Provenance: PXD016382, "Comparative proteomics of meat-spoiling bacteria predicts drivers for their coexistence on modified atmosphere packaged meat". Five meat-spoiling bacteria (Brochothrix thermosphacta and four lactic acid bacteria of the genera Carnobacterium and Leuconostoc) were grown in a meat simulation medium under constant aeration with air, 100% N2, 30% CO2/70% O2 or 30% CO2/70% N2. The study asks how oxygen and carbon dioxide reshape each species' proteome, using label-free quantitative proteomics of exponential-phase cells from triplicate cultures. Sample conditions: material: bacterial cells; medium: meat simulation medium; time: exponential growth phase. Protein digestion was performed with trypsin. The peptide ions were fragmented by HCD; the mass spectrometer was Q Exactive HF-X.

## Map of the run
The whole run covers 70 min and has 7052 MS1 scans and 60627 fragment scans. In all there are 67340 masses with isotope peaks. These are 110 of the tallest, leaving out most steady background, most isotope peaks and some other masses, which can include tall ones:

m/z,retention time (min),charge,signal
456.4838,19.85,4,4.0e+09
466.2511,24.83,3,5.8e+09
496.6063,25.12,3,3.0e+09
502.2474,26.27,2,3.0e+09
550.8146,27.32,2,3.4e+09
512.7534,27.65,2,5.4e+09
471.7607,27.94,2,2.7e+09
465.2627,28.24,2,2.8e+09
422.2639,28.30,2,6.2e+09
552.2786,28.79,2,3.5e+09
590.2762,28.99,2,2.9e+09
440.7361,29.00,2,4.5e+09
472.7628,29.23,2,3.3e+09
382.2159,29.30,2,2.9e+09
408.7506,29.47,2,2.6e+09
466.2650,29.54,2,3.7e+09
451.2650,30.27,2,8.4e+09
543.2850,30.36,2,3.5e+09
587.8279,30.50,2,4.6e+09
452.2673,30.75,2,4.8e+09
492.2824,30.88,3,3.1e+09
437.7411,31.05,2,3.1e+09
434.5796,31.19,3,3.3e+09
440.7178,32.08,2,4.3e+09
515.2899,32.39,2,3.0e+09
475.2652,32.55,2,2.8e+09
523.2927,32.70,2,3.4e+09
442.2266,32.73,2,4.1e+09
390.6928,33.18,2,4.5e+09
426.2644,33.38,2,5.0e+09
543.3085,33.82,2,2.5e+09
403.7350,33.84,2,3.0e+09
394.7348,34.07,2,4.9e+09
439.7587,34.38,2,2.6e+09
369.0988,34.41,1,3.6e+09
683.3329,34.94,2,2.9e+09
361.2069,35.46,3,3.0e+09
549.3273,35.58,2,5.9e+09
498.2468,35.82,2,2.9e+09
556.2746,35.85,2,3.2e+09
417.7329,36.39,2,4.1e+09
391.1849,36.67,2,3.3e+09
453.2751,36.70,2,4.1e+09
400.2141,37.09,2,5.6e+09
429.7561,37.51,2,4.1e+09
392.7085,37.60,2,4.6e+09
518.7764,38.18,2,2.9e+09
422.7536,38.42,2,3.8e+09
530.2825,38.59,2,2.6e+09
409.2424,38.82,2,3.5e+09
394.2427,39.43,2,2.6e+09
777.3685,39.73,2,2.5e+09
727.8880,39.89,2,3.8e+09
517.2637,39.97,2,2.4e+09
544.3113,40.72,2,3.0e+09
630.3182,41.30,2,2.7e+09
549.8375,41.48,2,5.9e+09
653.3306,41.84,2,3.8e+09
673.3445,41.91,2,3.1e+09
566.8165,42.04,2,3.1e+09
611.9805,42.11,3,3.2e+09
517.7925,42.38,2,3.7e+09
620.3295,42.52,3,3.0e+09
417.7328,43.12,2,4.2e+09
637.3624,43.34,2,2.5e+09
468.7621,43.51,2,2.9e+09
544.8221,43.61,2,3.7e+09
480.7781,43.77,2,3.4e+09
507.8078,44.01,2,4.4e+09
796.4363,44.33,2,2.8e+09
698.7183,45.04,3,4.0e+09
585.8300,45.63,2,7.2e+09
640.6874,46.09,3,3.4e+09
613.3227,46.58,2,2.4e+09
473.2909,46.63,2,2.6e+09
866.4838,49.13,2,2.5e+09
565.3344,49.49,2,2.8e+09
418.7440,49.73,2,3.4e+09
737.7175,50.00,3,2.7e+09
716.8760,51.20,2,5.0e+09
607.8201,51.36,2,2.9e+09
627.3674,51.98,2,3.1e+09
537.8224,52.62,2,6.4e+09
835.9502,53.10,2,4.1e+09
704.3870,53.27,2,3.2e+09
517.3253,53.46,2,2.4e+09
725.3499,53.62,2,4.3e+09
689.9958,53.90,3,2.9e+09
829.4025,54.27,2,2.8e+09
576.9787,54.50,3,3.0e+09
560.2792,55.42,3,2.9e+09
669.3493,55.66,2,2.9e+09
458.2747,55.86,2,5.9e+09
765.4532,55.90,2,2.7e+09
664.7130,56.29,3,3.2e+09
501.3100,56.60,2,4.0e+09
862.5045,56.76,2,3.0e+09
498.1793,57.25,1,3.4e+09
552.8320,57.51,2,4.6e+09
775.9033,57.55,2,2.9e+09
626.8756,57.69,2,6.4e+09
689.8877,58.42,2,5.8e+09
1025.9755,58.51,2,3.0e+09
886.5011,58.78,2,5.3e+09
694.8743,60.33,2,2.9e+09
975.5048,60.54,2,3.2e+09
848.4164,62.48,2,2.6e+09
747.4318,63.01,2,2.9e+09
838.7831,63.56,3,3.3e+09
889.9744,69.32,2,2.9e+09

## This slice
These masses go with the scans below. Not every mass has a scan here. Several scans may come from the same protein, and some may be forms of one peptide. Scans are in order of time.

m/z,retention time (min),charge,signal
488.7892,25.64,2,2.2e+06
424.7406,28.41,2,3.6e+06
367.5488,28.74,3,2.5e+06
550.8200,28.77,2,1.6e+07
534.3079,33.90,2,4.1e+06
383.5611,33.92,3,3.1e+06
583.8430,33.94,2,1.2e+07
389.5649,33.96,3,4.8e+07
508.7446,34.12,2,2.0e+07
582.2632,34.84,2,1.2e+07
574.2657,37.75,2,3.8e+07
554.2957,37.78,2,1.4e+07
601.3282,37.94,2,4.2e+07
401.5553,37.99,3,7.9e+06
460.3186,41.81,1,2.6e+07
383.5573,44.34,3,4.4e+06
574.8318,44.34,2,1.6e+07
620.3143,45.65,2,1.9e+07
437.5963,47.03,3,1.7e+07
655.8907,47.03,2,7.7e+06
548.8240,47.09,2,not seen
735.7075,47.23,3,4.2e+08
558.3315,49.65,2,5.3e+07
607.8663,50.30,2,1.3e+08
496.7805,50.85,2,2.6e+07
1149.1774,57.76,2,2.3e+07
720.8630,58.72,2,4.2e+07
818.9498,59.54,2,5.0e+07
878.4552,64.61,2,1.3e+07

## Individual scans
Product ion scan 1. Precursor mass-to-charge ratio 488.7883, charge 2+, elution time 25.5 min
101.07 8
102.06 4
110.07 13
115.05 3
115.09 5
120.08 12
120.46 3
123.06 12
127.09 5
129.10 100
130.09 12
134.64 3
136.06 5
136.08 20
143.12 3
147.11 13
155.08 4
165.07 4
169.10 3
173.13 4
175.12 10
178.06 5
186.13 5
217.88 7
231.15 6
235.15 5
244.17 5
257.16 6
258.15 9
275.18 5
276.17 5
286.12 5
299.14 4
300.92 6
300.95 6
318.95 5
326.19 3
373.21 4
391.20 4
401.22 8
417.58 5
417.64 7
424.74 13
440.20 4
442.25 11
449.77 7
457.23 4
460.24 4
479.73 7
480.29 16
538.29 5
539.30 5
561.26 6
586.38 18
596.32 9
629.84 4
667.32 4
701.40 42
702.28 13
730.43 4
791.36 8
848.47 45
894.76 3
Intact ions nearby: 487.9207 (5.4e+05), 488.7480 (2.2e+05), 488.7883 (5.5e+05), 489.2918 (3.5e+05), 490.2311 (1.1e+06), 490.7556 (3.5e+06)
First choice: KFDVSRPK
Reliability: 0.98
Could also be: none close
Fragment matches: 120.08 (F immonium), 129.10 (y1-H2O), 130.09 (y1-NH3), 147.11 (y1), 235.15 (y4-H2O++), 244.17 (y2), 276.17 (b2), 391.20 (b3), 424.74 (y7++), 586.38 (y5), 701.40 (y6), 848.47 (y7)

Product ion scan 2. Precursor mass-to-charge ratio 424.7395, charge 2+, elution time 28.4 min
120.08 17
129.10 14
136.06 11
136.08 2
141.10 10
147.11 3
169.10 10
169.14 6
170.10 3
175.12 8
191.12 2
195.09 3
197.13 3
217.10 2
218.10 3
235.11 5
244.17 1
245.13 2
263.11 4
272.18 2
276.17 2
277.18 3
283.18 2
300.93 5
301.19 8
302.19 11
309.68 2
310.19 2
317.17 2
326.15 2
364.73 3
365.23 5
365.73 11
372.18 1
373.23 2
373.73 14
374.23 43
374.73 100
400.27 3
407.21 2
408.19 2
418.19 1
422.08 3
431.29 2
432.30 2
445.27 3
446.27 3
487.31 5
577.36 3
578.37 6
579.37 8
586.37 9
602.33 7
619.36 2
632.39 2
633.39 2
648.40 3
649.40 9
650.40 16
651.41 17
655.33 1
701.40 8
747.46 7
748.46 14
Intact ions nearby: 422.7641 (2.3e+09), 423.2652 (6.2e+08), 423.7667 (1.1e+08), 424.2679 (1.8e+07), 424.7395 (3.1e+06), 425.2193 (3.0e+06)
Against scan 1, the neutral mass is about 128.10 Da lighter. Shared peaks include that scan's y1, y2, y5 and y6. Moved by the same mass: scan 1's b3 to 263.11 (b2 here).
First choice: FDVSRPK
Reliability: 0.90
Could also be: none close
Fragment matches: 120.08 (F immonium), 129.10 (y1-H2O), 147.11 (y1), 235.11 (a2), 244.17 (y2), 263.11 (b2), 400.27 (y3), 487.31 (y4), 586.37 (y5), 701.40 (y6)

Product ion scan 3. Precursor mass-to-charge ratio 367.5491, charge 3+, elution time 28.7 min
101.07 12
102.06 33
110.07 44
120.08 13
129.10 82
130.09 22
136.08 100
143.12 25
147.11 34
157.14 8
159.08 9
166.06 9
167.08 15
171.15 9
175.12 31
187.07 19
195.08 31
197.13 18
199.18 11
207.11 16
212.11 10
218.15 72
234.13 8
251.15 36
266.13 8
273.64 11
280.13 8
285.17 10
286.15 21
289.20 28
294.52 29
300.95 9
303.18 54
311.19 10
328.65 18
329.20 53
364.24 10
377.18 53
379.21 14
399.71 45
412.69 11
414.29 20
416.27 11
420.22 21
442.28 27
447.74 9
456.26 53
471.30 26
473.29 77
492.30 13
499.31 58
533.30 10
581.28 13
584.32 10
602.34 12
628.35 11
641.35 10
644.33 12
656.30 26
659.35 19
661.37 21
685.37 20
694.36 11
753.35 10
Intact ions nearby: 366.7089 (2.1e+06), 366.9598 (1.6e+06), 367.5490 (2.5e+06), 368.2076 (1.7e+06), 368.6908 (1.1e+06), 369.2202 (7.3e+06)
First choice: RATLGEGIQR
Reliability: 0.99
Could also be: none close
Fragment matches: 101.07 (Q immonium), 102.06 (E immonium), 175.12 (y1), 285.17 (y2-H2O), 286.15 (y2-NH3), 303.18 (y2), 311.19 (b3-H2O), 329.20 (b3), 414.29 (a4), 416.27 (y3), 442.28 (b4), 456.26 (y4-NH3), 473.29 (y4), 499.31 (b5), 584.32 (y5-H2O), 602.34 (y5), 628.35 (b6), 641.35 (y6-H2O), 659.35 (y6), 685.37 (b7)

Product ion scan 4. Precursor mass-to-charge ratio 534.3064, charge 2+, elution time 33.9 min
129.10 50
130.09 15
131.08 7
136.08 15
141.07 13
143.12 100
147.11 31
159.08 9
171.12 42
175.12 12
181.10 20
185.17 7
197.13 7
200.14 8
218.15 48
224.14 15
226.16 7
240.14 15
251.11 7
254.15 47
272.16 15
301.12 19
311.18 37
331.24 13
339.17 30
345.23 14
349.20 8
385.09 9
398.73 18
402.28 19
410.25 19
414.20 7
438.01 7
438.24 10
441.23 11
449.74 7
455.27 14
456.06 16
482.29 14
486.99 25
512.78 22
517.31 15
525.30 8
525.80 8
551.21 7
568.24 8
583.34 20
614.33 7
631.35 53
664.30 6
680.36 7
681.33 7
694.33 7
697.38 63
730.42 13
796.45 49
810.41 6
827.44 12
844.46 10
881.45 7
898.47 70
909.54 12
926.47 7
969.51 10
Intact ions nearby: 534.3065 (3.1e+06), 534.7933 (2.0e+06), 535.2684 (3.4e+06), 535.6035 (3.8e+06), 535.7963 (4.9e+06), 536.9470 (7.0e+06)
First choice: GTIVNTHGIR
Reliability: 0.99
Could also be: none close
Fragment matches: 131.08 (a2), 141.07 (b2-H2O), 159.08 (b2), 175.12 (y1), 254.15 (b3-H2O), 272.16 (b3), 345.23 (y3), 349.20 (y6++), 398.73 (y7++), 438.24 (b9-H2O++), 455.27 (y8++), 482.29 (y4), 525.30 (precursor-H2O++), 525.80 (precursor-NH3++), 583.34 (y5), 680.36 (y6-NH3), 697.38 (y6), 796.45 (y7), 909.54 (y8)

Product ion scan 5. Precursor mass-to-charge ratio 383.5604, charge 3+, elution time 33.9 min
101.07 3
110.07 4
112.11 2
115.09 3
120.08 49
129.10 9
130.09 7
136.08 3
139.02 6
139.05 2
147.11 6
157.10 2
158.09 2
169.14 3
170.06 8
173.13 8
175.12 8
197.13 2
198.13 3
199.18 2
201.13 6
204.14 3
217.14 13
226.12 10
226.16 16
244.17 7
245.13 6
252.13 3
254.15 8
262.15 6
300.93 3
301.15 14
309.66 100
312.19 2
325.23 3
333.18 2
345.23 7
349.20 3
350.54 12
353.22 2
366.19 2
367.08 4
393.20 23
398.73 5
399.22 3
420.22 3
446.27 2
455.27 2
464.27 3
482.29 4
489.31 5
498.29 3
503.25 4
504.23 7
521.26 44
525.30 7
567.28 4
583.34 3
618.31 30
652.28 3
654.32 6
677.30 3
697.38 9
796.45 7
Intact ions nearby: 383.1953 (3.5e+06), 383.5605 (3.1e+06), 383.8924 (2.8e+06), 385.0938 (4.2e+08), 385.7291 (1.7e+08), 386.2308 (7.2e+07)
First choice: VGT[-18.0106]IVNTHGIR
Reliability: 0.40
Could also be: none close
Fragment matches: 110.07 (H immonium), 129.10 (a2), 157.10 (b2), 158.09 (y1-NH3), 175.12 (y1), 325.23 (a4), 345.23 (y3), 349.20 (y6++), 350.54 (y10+++), 353.22 (b4), 398.73 (y7++), 446.27 (y8-H2O++), 455.27 (y8++), 482.29 (y4), 525.30 (y10++), 583.34 (y5), 697.38 (y6), 796.45 (y7)

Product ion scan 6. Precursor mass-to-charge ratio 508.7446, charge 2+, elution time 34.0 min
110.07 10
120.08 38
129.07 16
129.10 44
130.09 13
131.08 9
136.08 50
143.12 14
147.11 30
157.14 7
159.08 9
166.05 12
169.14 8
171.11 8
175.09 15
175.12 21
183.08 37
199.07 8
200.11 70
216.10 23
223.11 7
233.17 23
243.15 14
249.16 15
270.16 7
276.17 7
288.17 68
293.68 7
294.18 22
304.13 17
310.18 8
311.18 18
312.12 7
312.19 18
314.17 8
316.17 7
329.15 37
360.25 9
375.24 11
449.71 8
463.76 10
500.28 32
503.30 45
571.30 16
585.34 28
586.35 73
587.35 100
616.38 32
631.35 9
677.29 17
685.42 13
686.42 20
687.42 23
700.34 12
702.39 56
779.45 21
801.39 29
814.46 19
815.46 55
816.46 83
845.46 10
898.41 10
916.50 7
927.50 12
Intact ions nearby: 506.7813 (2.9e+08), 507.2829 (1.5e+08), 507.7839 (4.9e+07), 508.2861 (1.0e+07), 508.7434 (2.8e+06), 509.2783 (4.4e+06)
First choice: TNTENYFK
Reliability: 0.99
Could also be: none close
Fragment matches: 120.08 (F immonium), 129.10 (y1-H2O), 130.09 (y1-NH3), 136.08 (Y immonium), 147.11 (y1), 199.07 (b2-NH3), 216.10 (b2), 294.18 (y2), 449.71 (y7-NH3++), 571.30 (y4), 700.34 (y5), 801.39 (y6), 898.41 (y7-NH3)

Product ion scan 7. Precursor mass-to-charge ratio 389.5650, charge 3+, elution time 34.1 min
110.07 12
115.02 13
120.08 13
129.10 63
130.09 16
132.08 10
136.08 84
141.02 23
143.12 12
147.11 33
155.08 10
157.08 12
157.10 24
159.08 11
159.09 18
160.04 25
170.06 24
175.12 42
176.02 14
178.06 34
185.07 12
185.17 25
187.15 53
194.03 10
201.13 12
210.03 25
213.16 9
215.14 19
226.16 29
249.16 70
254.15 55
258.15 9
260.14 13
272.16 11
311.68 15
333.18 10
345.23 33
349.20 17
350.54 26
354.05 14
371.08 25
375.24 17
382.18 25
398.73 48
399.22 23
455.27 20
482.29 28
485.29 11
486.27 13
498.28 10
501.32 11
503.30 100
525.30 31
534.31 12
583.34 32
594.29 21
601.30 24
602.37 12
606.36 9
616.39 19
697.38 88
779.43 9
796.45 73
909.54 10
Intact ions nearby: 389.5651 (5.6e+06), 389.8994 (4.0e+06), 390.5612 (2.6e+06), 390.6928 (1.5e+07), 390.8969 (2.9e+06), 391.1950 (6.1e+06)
Compared with scan 4, the neutral mass is about 99.07 Da heavier. Shared peaks include scan 4's y4, y5, y6, y6++, y7, y7++, y8 and y8++. Moved by the same mass: that scan's b2 to 258.15 (b3 here).
First choice: VGTIVNTHGIR
Reliability: 0.99
Could also be: none close
Fragment matches: 110.07 (H immonium), 129.10 (a2), 157.10 (b2), 175.12 (y1), 254.15 (internal GTI-H2O), 258.15 (b3), 272.16 (internal GTI), 345.23 (y3), 349.20 (y6++), 398.73 (y7++), 455.27 (y8++), 482.29 (y4), 525.30 (y10-H2O++), 534.31 (y10++), 583.34 (y5), 697.38 (y6), 779.43 (y7-NH3), 796.45 (y7), 909.54 (y8)

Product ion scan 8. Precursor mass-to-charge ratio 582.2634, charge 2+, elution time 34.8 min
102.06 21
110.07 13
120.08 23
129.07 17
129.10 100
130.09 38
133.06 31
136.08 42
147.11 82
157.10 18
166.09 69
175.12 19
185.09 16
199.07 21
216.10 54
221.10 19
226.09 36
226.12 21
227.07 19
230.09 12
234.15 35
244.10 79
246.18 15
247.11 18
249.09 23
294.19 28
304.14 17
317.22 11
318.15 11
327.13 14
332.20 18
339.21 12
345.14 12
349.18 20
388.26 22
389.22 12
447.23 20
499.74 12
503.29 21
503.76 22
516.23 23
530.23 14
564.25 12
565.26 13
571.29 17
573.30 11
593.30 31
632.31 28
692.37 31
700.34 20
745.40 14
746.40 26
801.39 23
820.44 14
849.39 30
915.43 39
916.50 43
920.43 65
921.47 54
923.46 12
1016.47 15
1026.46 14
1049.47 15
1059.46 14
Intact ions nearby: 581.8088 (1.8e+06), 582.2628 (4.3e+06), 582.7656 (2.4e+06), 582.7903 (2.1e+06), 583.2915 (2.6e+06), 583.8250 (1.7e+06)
Relative to scan 6, this peptide measures about 147.04 Da heavier. The peaks in common include that scan's y1, y2, y4, y5 and y6.
First choice: M[+15.9949]TNTENYFK
Reliability: 0.99
Could also be: none close
Fragment matches: 102.06 (E immonium), 120.08 (F immonium), 129.10 (y1-H2O), 130.09 (y1-NH3), 136.08 (Y immonium), 147.11 (y1), 185.09 (b2-CH4SO), 221.10 (a2), 249.09 (b2), 294.19 (y2), 499.74 (y8-H2O++), 571.29 (y4), 700.34 (y5), 801.39 (y6), 915.43 (y7), 1016.47 (y8)
Further peaks fit a co-eluting peptide: DQTQVMIDSK [z=2] - 234.15 (y2), 244.10 (b2), 345.14 (b3), 349.18 (y3), 593.30 (y5), 692.37 (y6), 820.44 (y7)

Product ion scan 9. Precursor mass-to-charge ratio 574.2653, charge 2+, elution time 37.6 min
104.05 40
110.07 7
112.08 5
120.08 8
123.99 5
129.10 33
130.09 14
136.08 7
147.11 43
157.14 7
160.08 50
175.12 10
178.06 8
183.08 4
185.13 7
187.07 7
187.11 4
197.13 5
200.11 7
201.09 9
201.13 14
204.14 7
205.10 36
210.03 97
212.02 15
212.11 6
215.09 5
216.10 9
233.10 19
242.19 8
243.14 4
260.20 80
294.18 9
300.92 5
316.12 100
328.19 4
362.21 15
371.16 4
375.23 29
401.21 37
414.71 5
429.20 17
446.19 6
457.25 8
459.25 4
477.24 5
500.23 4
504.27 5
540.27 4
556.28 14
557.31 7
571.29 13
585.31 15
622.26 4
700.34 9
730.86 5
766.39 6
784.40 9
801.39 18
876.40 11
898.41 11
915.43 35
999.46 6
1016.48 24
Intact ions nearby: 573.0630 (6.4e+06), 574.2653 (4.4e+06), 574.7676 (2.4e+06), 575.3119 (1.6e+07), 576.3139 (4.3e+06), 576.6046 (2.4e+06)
Relative to scan 8, the neutral mass is about 16.00 Da lighter. Shared peaks include that scan's y1, y2, y4, y5, y6, y7 and y8. Moved by the same mass: that scan's b2 to 233.10.
First choice: MTNTENYFK
Reliability: 0.99
Could also be: none close
Fragment matches: 104.05 (M immonium), 120.08 (F immonium), 129.10 (y1-H2O), 130.09 (y1-NH3), 136.08 (Y immonium), 147.11 (y1), 205.10 (a2), 215.09 (b2-H2O), 233.10 (b2), 294.18 (y2), 446.19 (internal TNTE), 457.25 (y3), 500.23 (y8-NH3++), 571.29 (y4), 700.34 (y5), 801.39 (y6), 898.41 (y7-NH3), 915.43 (y7), 999.46 (y8-NH3), 1016.48 (y8)

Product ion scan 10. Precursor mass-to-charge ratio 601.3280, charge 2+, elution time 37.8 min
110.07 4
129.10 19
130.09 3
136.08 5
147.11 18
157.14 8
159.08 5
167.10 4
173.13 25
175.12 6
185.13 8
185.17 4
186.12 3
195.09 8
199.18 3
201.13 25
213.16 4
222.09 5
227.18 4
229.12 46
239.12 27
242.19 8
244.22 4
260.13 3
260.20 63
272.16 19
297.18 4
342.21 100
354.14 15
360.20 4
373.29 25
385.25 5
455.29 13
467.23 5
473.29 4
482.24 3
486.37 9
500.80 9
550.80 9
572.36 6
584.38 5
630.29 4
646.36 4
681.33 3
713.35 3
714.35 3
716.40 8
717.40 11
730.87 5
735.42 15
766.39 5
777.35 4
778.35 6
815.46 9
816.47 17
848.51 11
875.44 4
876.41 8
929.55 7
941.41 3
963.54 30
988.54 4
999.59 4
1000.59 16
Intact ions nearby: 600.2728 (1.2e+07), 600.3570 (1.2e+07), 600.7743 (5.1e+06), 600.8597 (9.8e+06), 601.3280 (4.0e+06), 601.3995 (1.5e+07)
First choice: THDIYVIGGAR
Reliability: 0.99
Could also be: none close
Fragment matches: 110.07 (H immonium), 136.08 (Y immonium), 175.12 (y1), 239.12 (b2), 354.14 (b3), 360.20 (y4), 467.23 (b4), 473.29 (y5), 550.80 (y10++), 572.36 (y6), 735.42 (y7), 848.51 (y8), 963.54 (y9)
Further peaks fit a co-eluting peptide: TVAIVANMKPR [z=2] - 201.13 (b2), 272.16 (b3), 385.25 (b4), 716.40 (y6), 815.46 (y7), 999.59 (y9)

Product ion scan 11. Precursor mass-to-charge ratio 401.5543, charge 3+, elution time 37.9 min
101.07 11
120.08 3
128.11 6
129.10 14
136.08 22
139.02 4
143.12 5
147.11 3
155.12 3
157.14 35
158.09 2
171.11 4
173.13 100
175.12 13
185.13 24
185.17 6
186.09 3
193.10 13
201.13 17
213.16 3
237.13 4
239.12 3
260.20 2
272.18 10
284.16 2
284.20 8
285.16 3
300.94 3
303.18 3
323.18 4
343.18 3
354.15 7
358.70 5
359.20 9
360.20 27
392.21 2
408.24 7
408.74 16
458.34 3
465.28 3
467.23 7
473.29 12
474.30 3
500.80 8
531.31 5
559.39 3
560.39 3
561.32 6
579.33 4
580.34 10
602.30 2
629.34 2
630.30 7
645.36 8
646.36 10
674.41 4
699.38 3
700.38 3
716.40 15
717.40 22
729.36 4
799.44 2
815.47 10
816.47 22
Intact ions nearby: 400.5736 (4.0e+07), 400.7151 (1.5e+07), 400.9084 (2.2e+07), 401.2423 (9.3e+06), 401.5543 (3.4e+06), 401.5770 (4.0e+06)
First choice: THDIYVIGGAR with an M+1 precursor
Reliability: 0.99
Could also be: none close
Fragment matches: 136.08 (Y immonium), 158.09 (y1-NH3), 175.12 (y1), 239.12 (b2), 303.18 (y3), 343.18 (y4-NH3), 354.15 (b3), 360.20 (y4), 467.23 (b4), 473.29 (y5), 602.30 (a5), 630.30 (b5), 729.36 (b6)

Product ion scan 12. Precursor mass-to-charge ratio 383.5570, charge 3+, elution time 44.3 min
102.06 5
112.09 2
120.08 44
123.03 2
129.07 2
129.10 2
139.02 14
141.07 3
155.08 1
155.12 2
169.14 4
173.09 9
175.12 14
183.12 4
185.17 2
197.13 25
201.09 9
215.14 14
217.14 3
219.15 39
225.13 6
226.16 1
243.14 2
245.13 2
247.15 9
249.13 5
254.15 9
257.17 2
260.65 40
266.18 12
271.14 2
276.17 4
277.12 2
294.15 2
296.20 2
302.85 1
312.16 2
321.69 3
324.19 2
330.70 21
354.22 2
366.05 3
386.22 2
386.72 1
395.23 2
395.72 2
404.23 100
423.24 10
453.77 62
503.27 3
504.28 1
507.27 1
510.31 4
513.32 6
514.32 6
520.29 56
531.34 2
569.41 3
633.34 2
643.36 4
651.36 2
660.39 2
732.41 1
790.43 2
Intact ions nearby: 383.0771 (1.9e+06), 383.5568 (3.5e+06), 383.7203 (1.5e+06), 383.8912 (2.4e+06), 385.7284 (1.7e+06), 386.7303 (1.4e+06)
First choice: ELVFESLRR
Reliability: 0.99
Could also be: none close
Fragment matches: 102.06 (a1), 112.09 (R-NH3 immonium), 120.08 (F immonium), 175.12 (y1), 215.14 (a2), 219.15 (internal VF-CO), 225.13 (b2-H2O), 243.14 (b2), 247.15 (internal VF), 249.13 (internal FE-CO), 266.18 (y4++), 277.12 (internal FE), 302.85 (y7+++), 321.69 (y5-H2O++), 324.19 (b3-H2O), 330.70 (y5++), 395.23 (y6-H2O++), 395.72 (y6-NH3++), 404.23 (y6++), 453.77 (y7++), 510.31 (y8++), 514.32 (y4-NH3), 531.34 (y4), 643.36 (y5-NH3), 660.39 (y5), 790.43 (y6-NH3)

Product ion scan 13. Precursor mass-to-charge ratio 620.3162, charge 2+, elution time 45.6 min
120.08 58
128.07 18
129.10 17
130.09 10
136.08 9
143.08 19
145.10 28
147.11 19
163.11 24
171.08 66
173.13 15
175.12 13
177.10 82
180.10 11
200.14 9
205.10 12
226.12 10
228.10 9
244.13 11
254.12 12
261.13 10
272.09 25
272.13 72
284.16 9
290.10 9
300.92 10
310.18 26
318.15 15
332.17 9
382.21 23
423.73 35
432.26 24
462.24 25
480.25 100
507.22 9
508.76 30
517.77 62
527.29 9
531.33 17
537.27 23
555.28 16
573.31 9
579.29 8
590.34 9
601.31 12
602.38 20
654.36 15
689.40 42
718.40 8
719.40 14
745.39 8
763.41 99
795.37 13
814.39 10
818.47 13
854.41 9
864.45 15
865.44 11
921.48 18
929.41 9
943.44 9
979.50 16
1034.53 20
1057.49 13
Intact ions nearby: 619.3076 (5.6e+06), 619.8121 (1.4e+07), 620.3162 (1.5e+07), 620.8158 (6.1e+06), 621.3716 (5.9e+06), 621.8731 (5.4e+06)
First choice: IM[+15.9949]AITDFAADR
Reliability: 0.90
Could also be: none close
Fragment matches: 120.08 (F immonium), 175.12 (y1), 261.13 (b2), 332.17 (b3), 579.29 (y5), 795.37 (y7), 979.50 (y9)

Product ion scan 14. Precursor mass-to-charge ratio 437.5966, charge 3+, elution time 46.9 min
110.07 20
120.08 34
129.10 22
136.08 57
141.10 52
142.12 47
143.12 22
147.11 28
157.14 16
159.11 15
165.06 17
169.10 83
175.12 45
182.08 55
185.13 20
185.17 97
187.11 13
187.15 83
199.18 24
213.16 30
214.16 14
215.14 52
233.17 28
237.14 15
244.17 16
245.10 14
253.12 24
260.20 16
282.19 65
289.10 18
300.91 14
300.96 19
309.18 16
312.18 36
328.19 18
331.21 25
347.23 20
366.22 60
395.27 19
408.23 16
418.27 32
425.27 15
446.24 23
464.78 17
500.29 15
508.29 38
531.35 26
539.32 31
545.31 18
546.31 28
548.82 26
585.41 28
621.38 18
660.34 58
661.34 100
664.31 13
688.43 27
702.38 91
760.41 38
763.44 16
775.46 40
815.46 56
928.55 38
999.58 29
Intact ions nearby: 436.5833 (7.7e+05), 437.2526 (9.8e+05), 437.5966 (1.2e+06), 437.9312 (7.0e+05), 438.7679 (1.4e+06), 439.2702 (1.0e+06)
First choice: ITPALLYNIHR
Reliability: 0.99
Could also be: none close
Fragment matches: 110.07 (H immonium), 136.08 (Y immonium), 175.12 (y1), 187.15 (a2), 215.14 (b2), 282.19 (internal PAL), 312.18 (y2), 366.22 (y9+++), 395.27 (internal PALL), 408.23 (y6++), 425.27 (y3), 464.78 (y7++), 500.29 (y8++), 539.32 (y4), 548.82 (y9++), 702.38 (y5), 815.46 (y6), 928.55 (y7)

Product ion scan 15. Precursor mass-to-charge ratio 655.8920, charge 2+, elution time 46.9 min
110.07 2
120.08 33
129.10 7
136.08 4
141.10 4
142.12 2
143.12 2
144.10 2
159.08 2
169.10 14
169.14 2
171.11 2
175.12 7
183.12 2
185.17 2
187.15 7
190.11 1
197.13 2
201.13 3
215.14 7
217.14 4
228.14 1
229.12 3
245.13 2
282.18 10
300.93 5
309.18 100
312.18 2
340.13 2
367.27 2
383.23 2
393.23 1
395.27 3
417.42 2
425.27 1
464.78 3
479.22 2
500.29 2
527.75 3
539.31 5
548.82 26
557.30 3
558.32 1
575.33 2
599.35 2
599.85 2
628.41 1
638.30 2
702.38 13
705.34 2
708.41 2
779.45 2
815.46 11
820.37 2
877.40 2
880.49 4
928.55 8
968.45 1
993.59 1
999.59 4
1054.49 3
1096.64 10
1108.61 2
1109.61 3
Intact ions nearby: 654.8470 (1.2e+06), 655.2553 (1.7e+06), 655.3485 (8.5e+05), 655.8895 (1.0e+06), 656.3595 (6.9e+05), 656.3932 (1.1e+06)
The same neutral mass as scan 14, at another charge and at about the same time. Recurring here: scan 14's y3, y4, y5, y6, y7, y7++, y8++ and y9++.
First choice: ITPALLYNIHR
Reliability: 0.99
Could also be: none close
Fragment matches: 110.07 (H immonium), 136.08 (Y immonium), 175.12 (y1), 187.15 (a2), 197.13 (b2-H2O), 215.14 (b2), 282.18 (internal PAL), 312.18 (y2), 383.23 (b4), 395.27 (internal PALL), 425.27 (y3), 464.78 (y7++), 500.29 (y8++), 539.31 (y4), 548.82 (y9++), 599.35 (y10++), 599.85 (y10++ iso1), 702.38 (y5), 815.46 (y6), 928.55 (y7), 999.59 (b9), 1096.64 (y9)

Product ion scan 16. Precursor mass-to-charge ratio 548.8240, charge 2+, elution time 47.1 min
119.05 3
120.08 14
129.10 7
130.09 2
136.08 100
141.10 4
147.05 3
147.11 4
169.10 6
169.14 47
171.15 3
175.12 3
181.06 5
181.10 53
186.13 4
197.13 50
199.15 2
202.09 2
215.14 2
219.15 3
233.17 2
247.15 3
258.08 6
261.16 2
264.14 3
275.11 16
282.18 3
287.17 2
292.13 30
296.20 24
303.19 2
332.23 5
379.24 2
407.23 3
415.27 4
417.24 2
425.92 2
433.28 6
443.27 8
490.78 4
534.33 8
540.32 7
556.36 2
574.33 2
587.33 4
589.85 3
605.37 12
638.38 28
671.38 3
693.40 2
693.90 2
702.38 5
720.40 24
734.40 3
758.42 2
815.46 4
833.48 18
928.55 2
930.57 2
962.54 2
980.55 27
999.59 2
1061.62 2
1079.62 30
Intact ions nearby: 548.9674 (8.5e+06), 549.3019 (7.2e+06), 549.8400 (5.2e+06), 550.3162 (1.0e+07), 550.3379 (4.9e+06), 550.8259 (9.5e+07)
First choice: PALLYNIHR
Reliability: 0.45
Could also be: none close
Fragment matches: 136.08 (Y immonium), 141.10 (a2), 169.10 (b2), 175.12 (y1), 282.18 (b3), 540.32 (precursor-NH3++), 702.38 (y5), 815.46 (y6), 928.55 (y7), 999.59 (y8)

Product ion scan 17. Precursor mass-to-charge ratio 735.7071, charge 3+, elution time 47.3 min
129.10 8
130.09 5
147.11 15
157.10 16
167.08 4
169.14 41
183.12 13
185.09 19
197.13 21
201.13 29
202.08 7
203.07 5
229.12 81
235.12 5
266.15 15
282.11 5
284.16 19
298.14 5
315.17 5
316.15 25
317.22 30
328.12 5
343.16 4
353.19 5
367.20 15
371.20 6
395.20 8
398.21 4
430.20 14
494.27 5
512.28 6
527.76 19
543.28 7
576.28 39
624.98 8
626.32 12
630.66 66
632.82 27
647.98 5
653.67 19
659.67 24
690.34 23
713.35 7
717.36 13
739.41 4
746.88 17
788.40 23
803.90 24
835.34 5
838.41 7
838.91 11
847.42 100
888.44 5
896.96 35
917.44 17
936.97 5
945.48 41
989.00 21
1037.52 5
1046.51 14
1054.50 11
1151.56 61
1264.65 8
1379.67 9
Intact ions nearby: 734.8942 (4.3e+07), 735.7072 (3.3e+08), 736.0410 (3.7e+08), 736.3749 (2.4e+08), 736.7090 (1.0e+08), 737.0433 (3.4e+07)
First choice: no reliable match

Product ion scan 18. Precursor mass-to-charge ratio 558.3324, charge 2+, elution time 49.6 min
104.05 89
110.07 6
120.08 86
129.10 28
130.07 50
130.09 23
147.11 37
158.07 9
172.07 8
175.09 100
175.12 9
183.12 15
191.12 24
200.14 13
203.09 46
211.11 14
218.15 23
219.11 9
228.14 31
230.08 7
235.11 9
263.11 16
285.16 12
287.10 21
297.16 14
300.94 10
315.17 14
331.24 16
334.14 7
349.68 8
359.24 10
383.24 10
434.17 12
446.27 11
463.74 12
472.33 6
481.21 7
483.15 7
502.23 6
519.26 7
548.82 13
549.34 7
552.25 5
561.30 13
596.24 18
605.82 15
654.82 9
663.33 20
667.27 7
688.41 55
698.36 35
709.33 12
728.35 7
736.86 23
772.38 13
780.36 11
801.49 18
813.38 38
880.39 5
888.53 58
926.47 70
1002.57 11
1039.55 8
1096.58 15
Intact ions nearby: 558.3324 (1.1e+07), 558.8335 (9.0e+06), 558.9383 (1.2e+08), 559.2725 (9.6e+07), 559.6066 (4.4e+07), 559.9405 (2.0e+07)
First choice: LNSLESIALR
Reliability: 0.99
Could also be: none close
Fragment matches: 175.12 (y1), 200.14 (a2), 211.11 (b2-NH3), 228.14 (b2), 297.16 (b3-H2O), 315.17 (b3), 359.24 (y3), 472.33 (y4), 688.41 (y6), 801.49 (y7), 888.53 (y8), 1002.57 (y9)
Further peaks fit a co-eluting peptide: MAFDNGILDHDDLAK [z=3] - 147.11 (y1), 203.09 (b2), 218.15 (y2), 331.24 (y3), 446.27 (y4), 561.30 (y5), 698.36 (y6), 813.38 (y7), 926.47 (y8), 1039.55 (y9), 1096.58 (y10)

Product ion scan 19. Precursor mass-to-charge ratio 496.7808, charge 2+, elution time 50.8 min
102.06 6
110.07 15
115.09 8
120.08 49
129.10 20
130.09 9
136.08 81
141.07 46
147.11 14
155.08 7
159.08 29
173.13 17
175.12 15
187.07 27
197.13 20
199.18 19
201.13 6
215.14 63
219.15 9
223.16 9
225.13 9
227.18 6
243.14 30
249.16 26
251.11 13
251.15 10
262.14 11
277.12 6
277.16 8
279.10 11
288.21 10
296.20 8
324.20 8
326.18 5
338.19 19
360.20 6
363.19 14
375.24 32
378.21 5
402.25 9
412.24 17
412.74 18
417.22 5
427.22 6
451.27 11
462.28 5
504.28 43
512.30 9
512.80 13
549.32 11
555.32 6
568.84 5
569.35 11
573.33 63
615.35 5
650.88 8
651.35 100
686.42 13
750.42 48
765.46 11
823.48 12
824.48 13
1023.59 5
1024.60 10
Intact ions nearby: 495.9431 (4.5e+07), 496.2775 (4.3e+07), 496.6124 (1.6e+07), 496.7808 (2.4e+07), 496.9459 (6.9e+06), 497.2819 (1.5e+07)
Against scan 12, the neutral mass is about 156.10 Da lighter. Recurring here: scan 12's b2 and y1. Shifted by that mass, divided by the ion's charge: scan 12's y4 to 375.24 (y3 here), y5 to 504.28 (y4 here), y6++ to 326.18 (y5++ here).
First choice: ELVFESLR
Reliability: 0.99
Could also be: none close
Fragment matches: 102.06 (a1), 120.08 (F immonium), 175.12 (y1), 215.14 (a2), 225.13 (b2-H2O), 243.14 (b2), 288.21 (y2), 324.20 (b3-H2O), 326.18 (y5++), 375.24 (y3), 504.28 (y4), 651.35 (y5), 750.42 (y6)
Further peaks fit a co-eluting peptide: ADYITVHIPLTDK [z=3] - 147.11 (y1), 187.07 (b2), 262.14 (y2), 363.19 (y3), 573.33 (y5), 686.42 (y6), 823.48 (y7), 1023.59 (y9)

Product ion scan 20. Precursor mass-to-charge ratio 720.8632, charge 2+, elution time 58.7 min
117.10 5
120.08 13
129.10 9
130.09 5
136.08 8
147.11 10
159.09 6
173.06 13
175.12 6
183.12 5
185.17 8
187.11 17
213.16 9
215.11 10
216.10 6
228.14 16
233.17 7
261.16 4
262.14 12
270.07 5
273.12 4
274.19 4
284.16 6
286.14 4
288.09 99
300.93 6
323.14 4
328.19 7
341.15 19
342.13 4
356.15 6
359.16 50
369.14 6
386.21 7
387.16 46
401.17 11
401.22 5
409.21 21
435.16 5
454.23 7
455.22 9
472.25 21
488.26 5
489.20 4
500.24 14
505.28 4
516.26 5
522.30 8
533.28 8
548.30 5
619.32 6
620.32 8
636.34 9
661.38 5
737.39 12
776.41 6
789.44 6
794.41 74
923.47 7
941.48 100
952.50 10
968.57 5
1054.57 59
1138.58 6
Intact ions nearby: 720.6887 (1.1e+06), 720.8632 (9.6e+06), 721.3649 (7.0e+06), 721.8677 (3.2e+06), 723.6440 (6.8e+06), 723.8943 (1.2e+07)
First choice: GDDVLFGTNLFDK
Reliability: 0.99
Could also be: none close
Fragment matches: 120.08 (F immonium), 129.10 (y1-H2O), 130.09 (y1-NH3), 147.11 (y1), 173.06 (b2), 185.17 (internal VL-CO), 187.11 (internal DV-CO), 213.16 (internal VL), 215.11 (internal DV), 216.10 (internal TN), 228.14 (internal NL), 233.17 (internal LF-CO), 261.16 (internal LF), 262.14 (y2), 270.07 (b3-H2O), 273.12 (internal GTN), 288.09 (b3), 328.19 (internal DVL), 359.16 (a4), 369.14 (b4-H2O), 386.21 (internal GTNL), 387.16 (b4), 409.21 (y3), 472.25 (a5), 500.24 (b5), 522.30 (y4), 619.32 (y5-NH3), 636.34 (y5), 737.39 (y6), 776.41 (y7-H2O), 794.41 (y7), 923.47 (y8-H2O), 941.48 (y8), 1054.57 (y9)

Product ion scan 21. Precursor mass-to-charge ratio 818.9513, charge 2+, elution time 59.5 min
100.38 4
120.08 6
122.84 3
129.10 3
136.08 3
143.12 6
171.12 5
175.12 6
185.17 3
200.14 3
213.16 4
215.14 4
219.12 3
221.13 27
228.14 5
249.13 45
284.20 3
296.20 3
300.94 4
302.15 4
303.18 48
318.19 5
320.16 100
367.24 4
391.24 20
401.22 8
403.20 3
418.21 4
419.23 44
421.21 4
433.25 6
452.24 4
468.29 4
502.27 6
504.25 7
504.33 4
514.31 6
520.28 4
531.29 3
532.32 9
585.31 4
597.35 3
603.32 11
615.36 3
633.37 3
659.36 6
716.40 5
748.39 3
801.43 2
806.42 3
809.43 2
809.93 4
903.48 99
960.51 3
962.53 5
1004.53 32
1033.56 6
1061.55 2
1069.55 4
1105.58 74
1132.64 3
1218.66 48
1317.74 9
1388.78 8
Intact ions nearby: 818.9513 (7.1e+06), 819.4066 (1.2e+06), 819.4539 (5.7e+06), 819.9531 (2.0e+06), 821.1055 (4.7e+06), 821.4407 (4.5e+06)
First choice: TFAVITTPFGALDQR
Reliability: 0.99
Could also be: none close
Fragment matches: 120.08 (F immonium), 143.12 (internal AV-CO), 171.12 (internal AV), 175.12 (y1), 185.17 (internal VI-CO), 213.16 (internal VI), 215.14 (internal IT), 219.12 (internal FA), 221.13 (a2), 249.13 (b2), 284.20 (internal AVI), 302.15 (b3-H2O), 303.18 (y2), 318.19 (internal FAV), 320.16 (b3), 391.24 (a4), 401.22 (b4-H2O), 403.20 (internal TPFG), 418.21 (y3), 419.23 (b4), 452.24 (y8++), 504.33 (a5), 514.31 (b5-H2O), 531.29 (y4), 532.32 (b5), 585.31 (y5-NH3), 615.36 (b6-H2O), 633.37 (b6), 659.36 (y6), 716.40 (b7-H2O), 806.42 (y7), 903.48 (y8), 1004.53 (y9), 1105.58 (y10), 1218.66 (y11), 1317.74 (y12), 1388.78 (y13)

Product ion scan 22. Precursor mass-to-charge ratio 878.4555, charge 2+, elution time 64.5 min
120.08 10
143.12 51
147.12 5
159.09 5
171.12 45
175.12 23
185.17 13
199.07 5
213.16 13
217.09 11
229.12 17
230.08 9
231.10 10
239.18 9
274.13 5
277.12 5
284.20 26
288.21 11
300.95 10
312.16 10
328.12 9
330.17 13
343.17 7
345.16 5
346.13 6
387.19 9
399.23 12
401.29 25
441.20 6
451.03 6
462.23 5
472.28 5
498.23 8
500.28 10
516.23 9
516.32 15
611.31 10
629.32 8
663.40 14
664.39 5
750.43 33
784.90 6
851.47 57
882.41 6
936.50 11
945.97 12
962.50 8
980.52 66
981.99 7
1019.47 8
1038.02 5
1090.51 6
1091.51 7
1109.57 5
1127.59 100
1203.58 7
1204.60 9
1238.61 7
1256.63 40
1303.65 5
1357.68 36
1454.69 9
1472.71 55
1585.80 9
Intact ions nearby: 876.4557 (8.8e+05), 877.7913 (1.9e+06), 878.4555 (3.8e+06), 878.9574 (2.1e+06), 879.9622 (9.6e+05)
First choice: GIIDTEFETSFDLLR
Reliability: 0.99
Could also be: none close
Fragment matches: 120.08 (F immonium), 143.12 (a2), 171.12 (b2), 175.12 (y1), 199.07 (internal DT-H2O), 217.09 (internal DT), 229.12 (internal ID), 231.10 (internal TE), 277.12 (internal EF), 284.20 (b3), 288.21 (y2), 312.16 (internal IDT-H2O), 328.12 (internal DTE-H2O), 330.17 (internal IDT), 346.13 (internal DTE), 399.23 (b4), 401.29 (y3), 472.28 (a5), 500.28 (b5), 516.32 (y4), 611.31 (b6-H2O), 629.32 (b6), 750.43 (y6), 851.47 (y7), 962.50 (y8-H2O), 980.52 (y8), 1109.57 (y9-H2O), 1127.59 (y9), 1238.61 (y10-H2O), 1256.63 (y10), 1357.68 (y11), 1454.69 (y12-H2O), 1472.71 (y12), 1585.80 (y13)

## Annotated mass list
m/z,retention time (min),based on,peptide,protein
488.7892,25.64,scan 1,KFDVSRPK,Insulinase family protein (A0AB35FYA7)
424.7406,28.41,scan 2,FDVSRPK,Insulinase family protein (A0AB35FYA7)
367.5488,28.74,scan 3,RATLGEGIQR,Insulinase family protein (A0AB35FYA7)
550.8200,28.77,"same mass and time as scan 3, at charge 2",RATLGEGIQR,Insulinase family protein (A0AB35FYA7)
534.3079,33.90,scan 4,GTIVNTHGIR,rimM
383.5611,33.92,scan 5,VGT[-18.0106]IVNTHGIR (only a guess),"rimM, if the peptide is right"
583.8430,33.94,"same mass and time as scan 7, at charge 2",VGTIVNTHGIR,rimM
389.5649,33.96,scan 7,VGTIVNTHGIR,rimM
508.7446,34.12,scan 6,TNTENYFK,rimM
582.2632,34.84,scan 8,M[+15.9949]TNTENYFK,rimM
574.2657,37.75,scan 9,MTNTENYFK,rimM
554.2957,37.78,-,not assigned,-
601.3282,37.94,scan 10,THDIYVIGGAR,rimM
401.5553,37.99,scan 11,THDIYVIGGAR with an M+1 precursor,rimM
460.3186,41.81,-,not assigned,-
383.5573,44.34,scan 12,ELVFESLRR,Insulinase family protein (A0AB35FYA7)
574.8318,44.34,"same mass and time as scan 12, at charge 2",ELVFESLRR,Insulinase family protein (A0AB35FYA7)
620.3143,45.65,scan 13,IM[+15.9949]AITDFAADR,rimM
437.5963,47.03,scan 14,ITPALLYNIHR,Insulinase family protein (A0AB35FYA7)
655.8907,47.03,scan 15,ITPALLYNIHR,Insulinase family protein (A0AB35FYA7)
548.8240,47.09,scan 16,PALLYNIHR (only a guess),"Insulinase family protein (A0AB35FYA7), if the peptide is right"
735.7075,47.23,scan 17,not assigned,-
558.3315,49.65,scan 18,LNSLESIALR,Insulinase family protein (A0AB35FYA7)
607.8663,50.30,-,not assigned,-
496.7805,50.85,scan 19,ELVFESLR,Insulinase family protein (A0AB35FYA7)
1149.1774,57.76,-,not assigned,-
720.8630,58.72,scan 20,GDDVLFGTNLFDK,Insulinase family protein (A0AB35FYA7)
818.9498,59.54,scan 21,TFAVITTPFGALDQR,Insulinase family protein (A0AB35FYA7)
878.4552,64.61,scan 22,GIIDTEFETSFDLLR,Insulinase family protein (A0AB35FYA7)

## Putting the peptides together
- Scans 1, 2, 3, 12, 14, 15, 18, 19, 20, 21 and 22: 10 peptides of Insulinase family protein (KII88_03210, A0AB35FYA7). These scans cover residues 35-49, 181-191, 248-255, 301-315 and 351-391 of its 423 residues. Scan 16 may belong here too.
- Scans 4, 6, 7, 8, 9, 10, 11 and 13: 6 peptides of Ribosome maturation factor RimM (rimM, A0A9Q3T068). These scans cover residues 1-20, 25-35 and 83-93 of its 173 residues. Scan 5 may belong here too.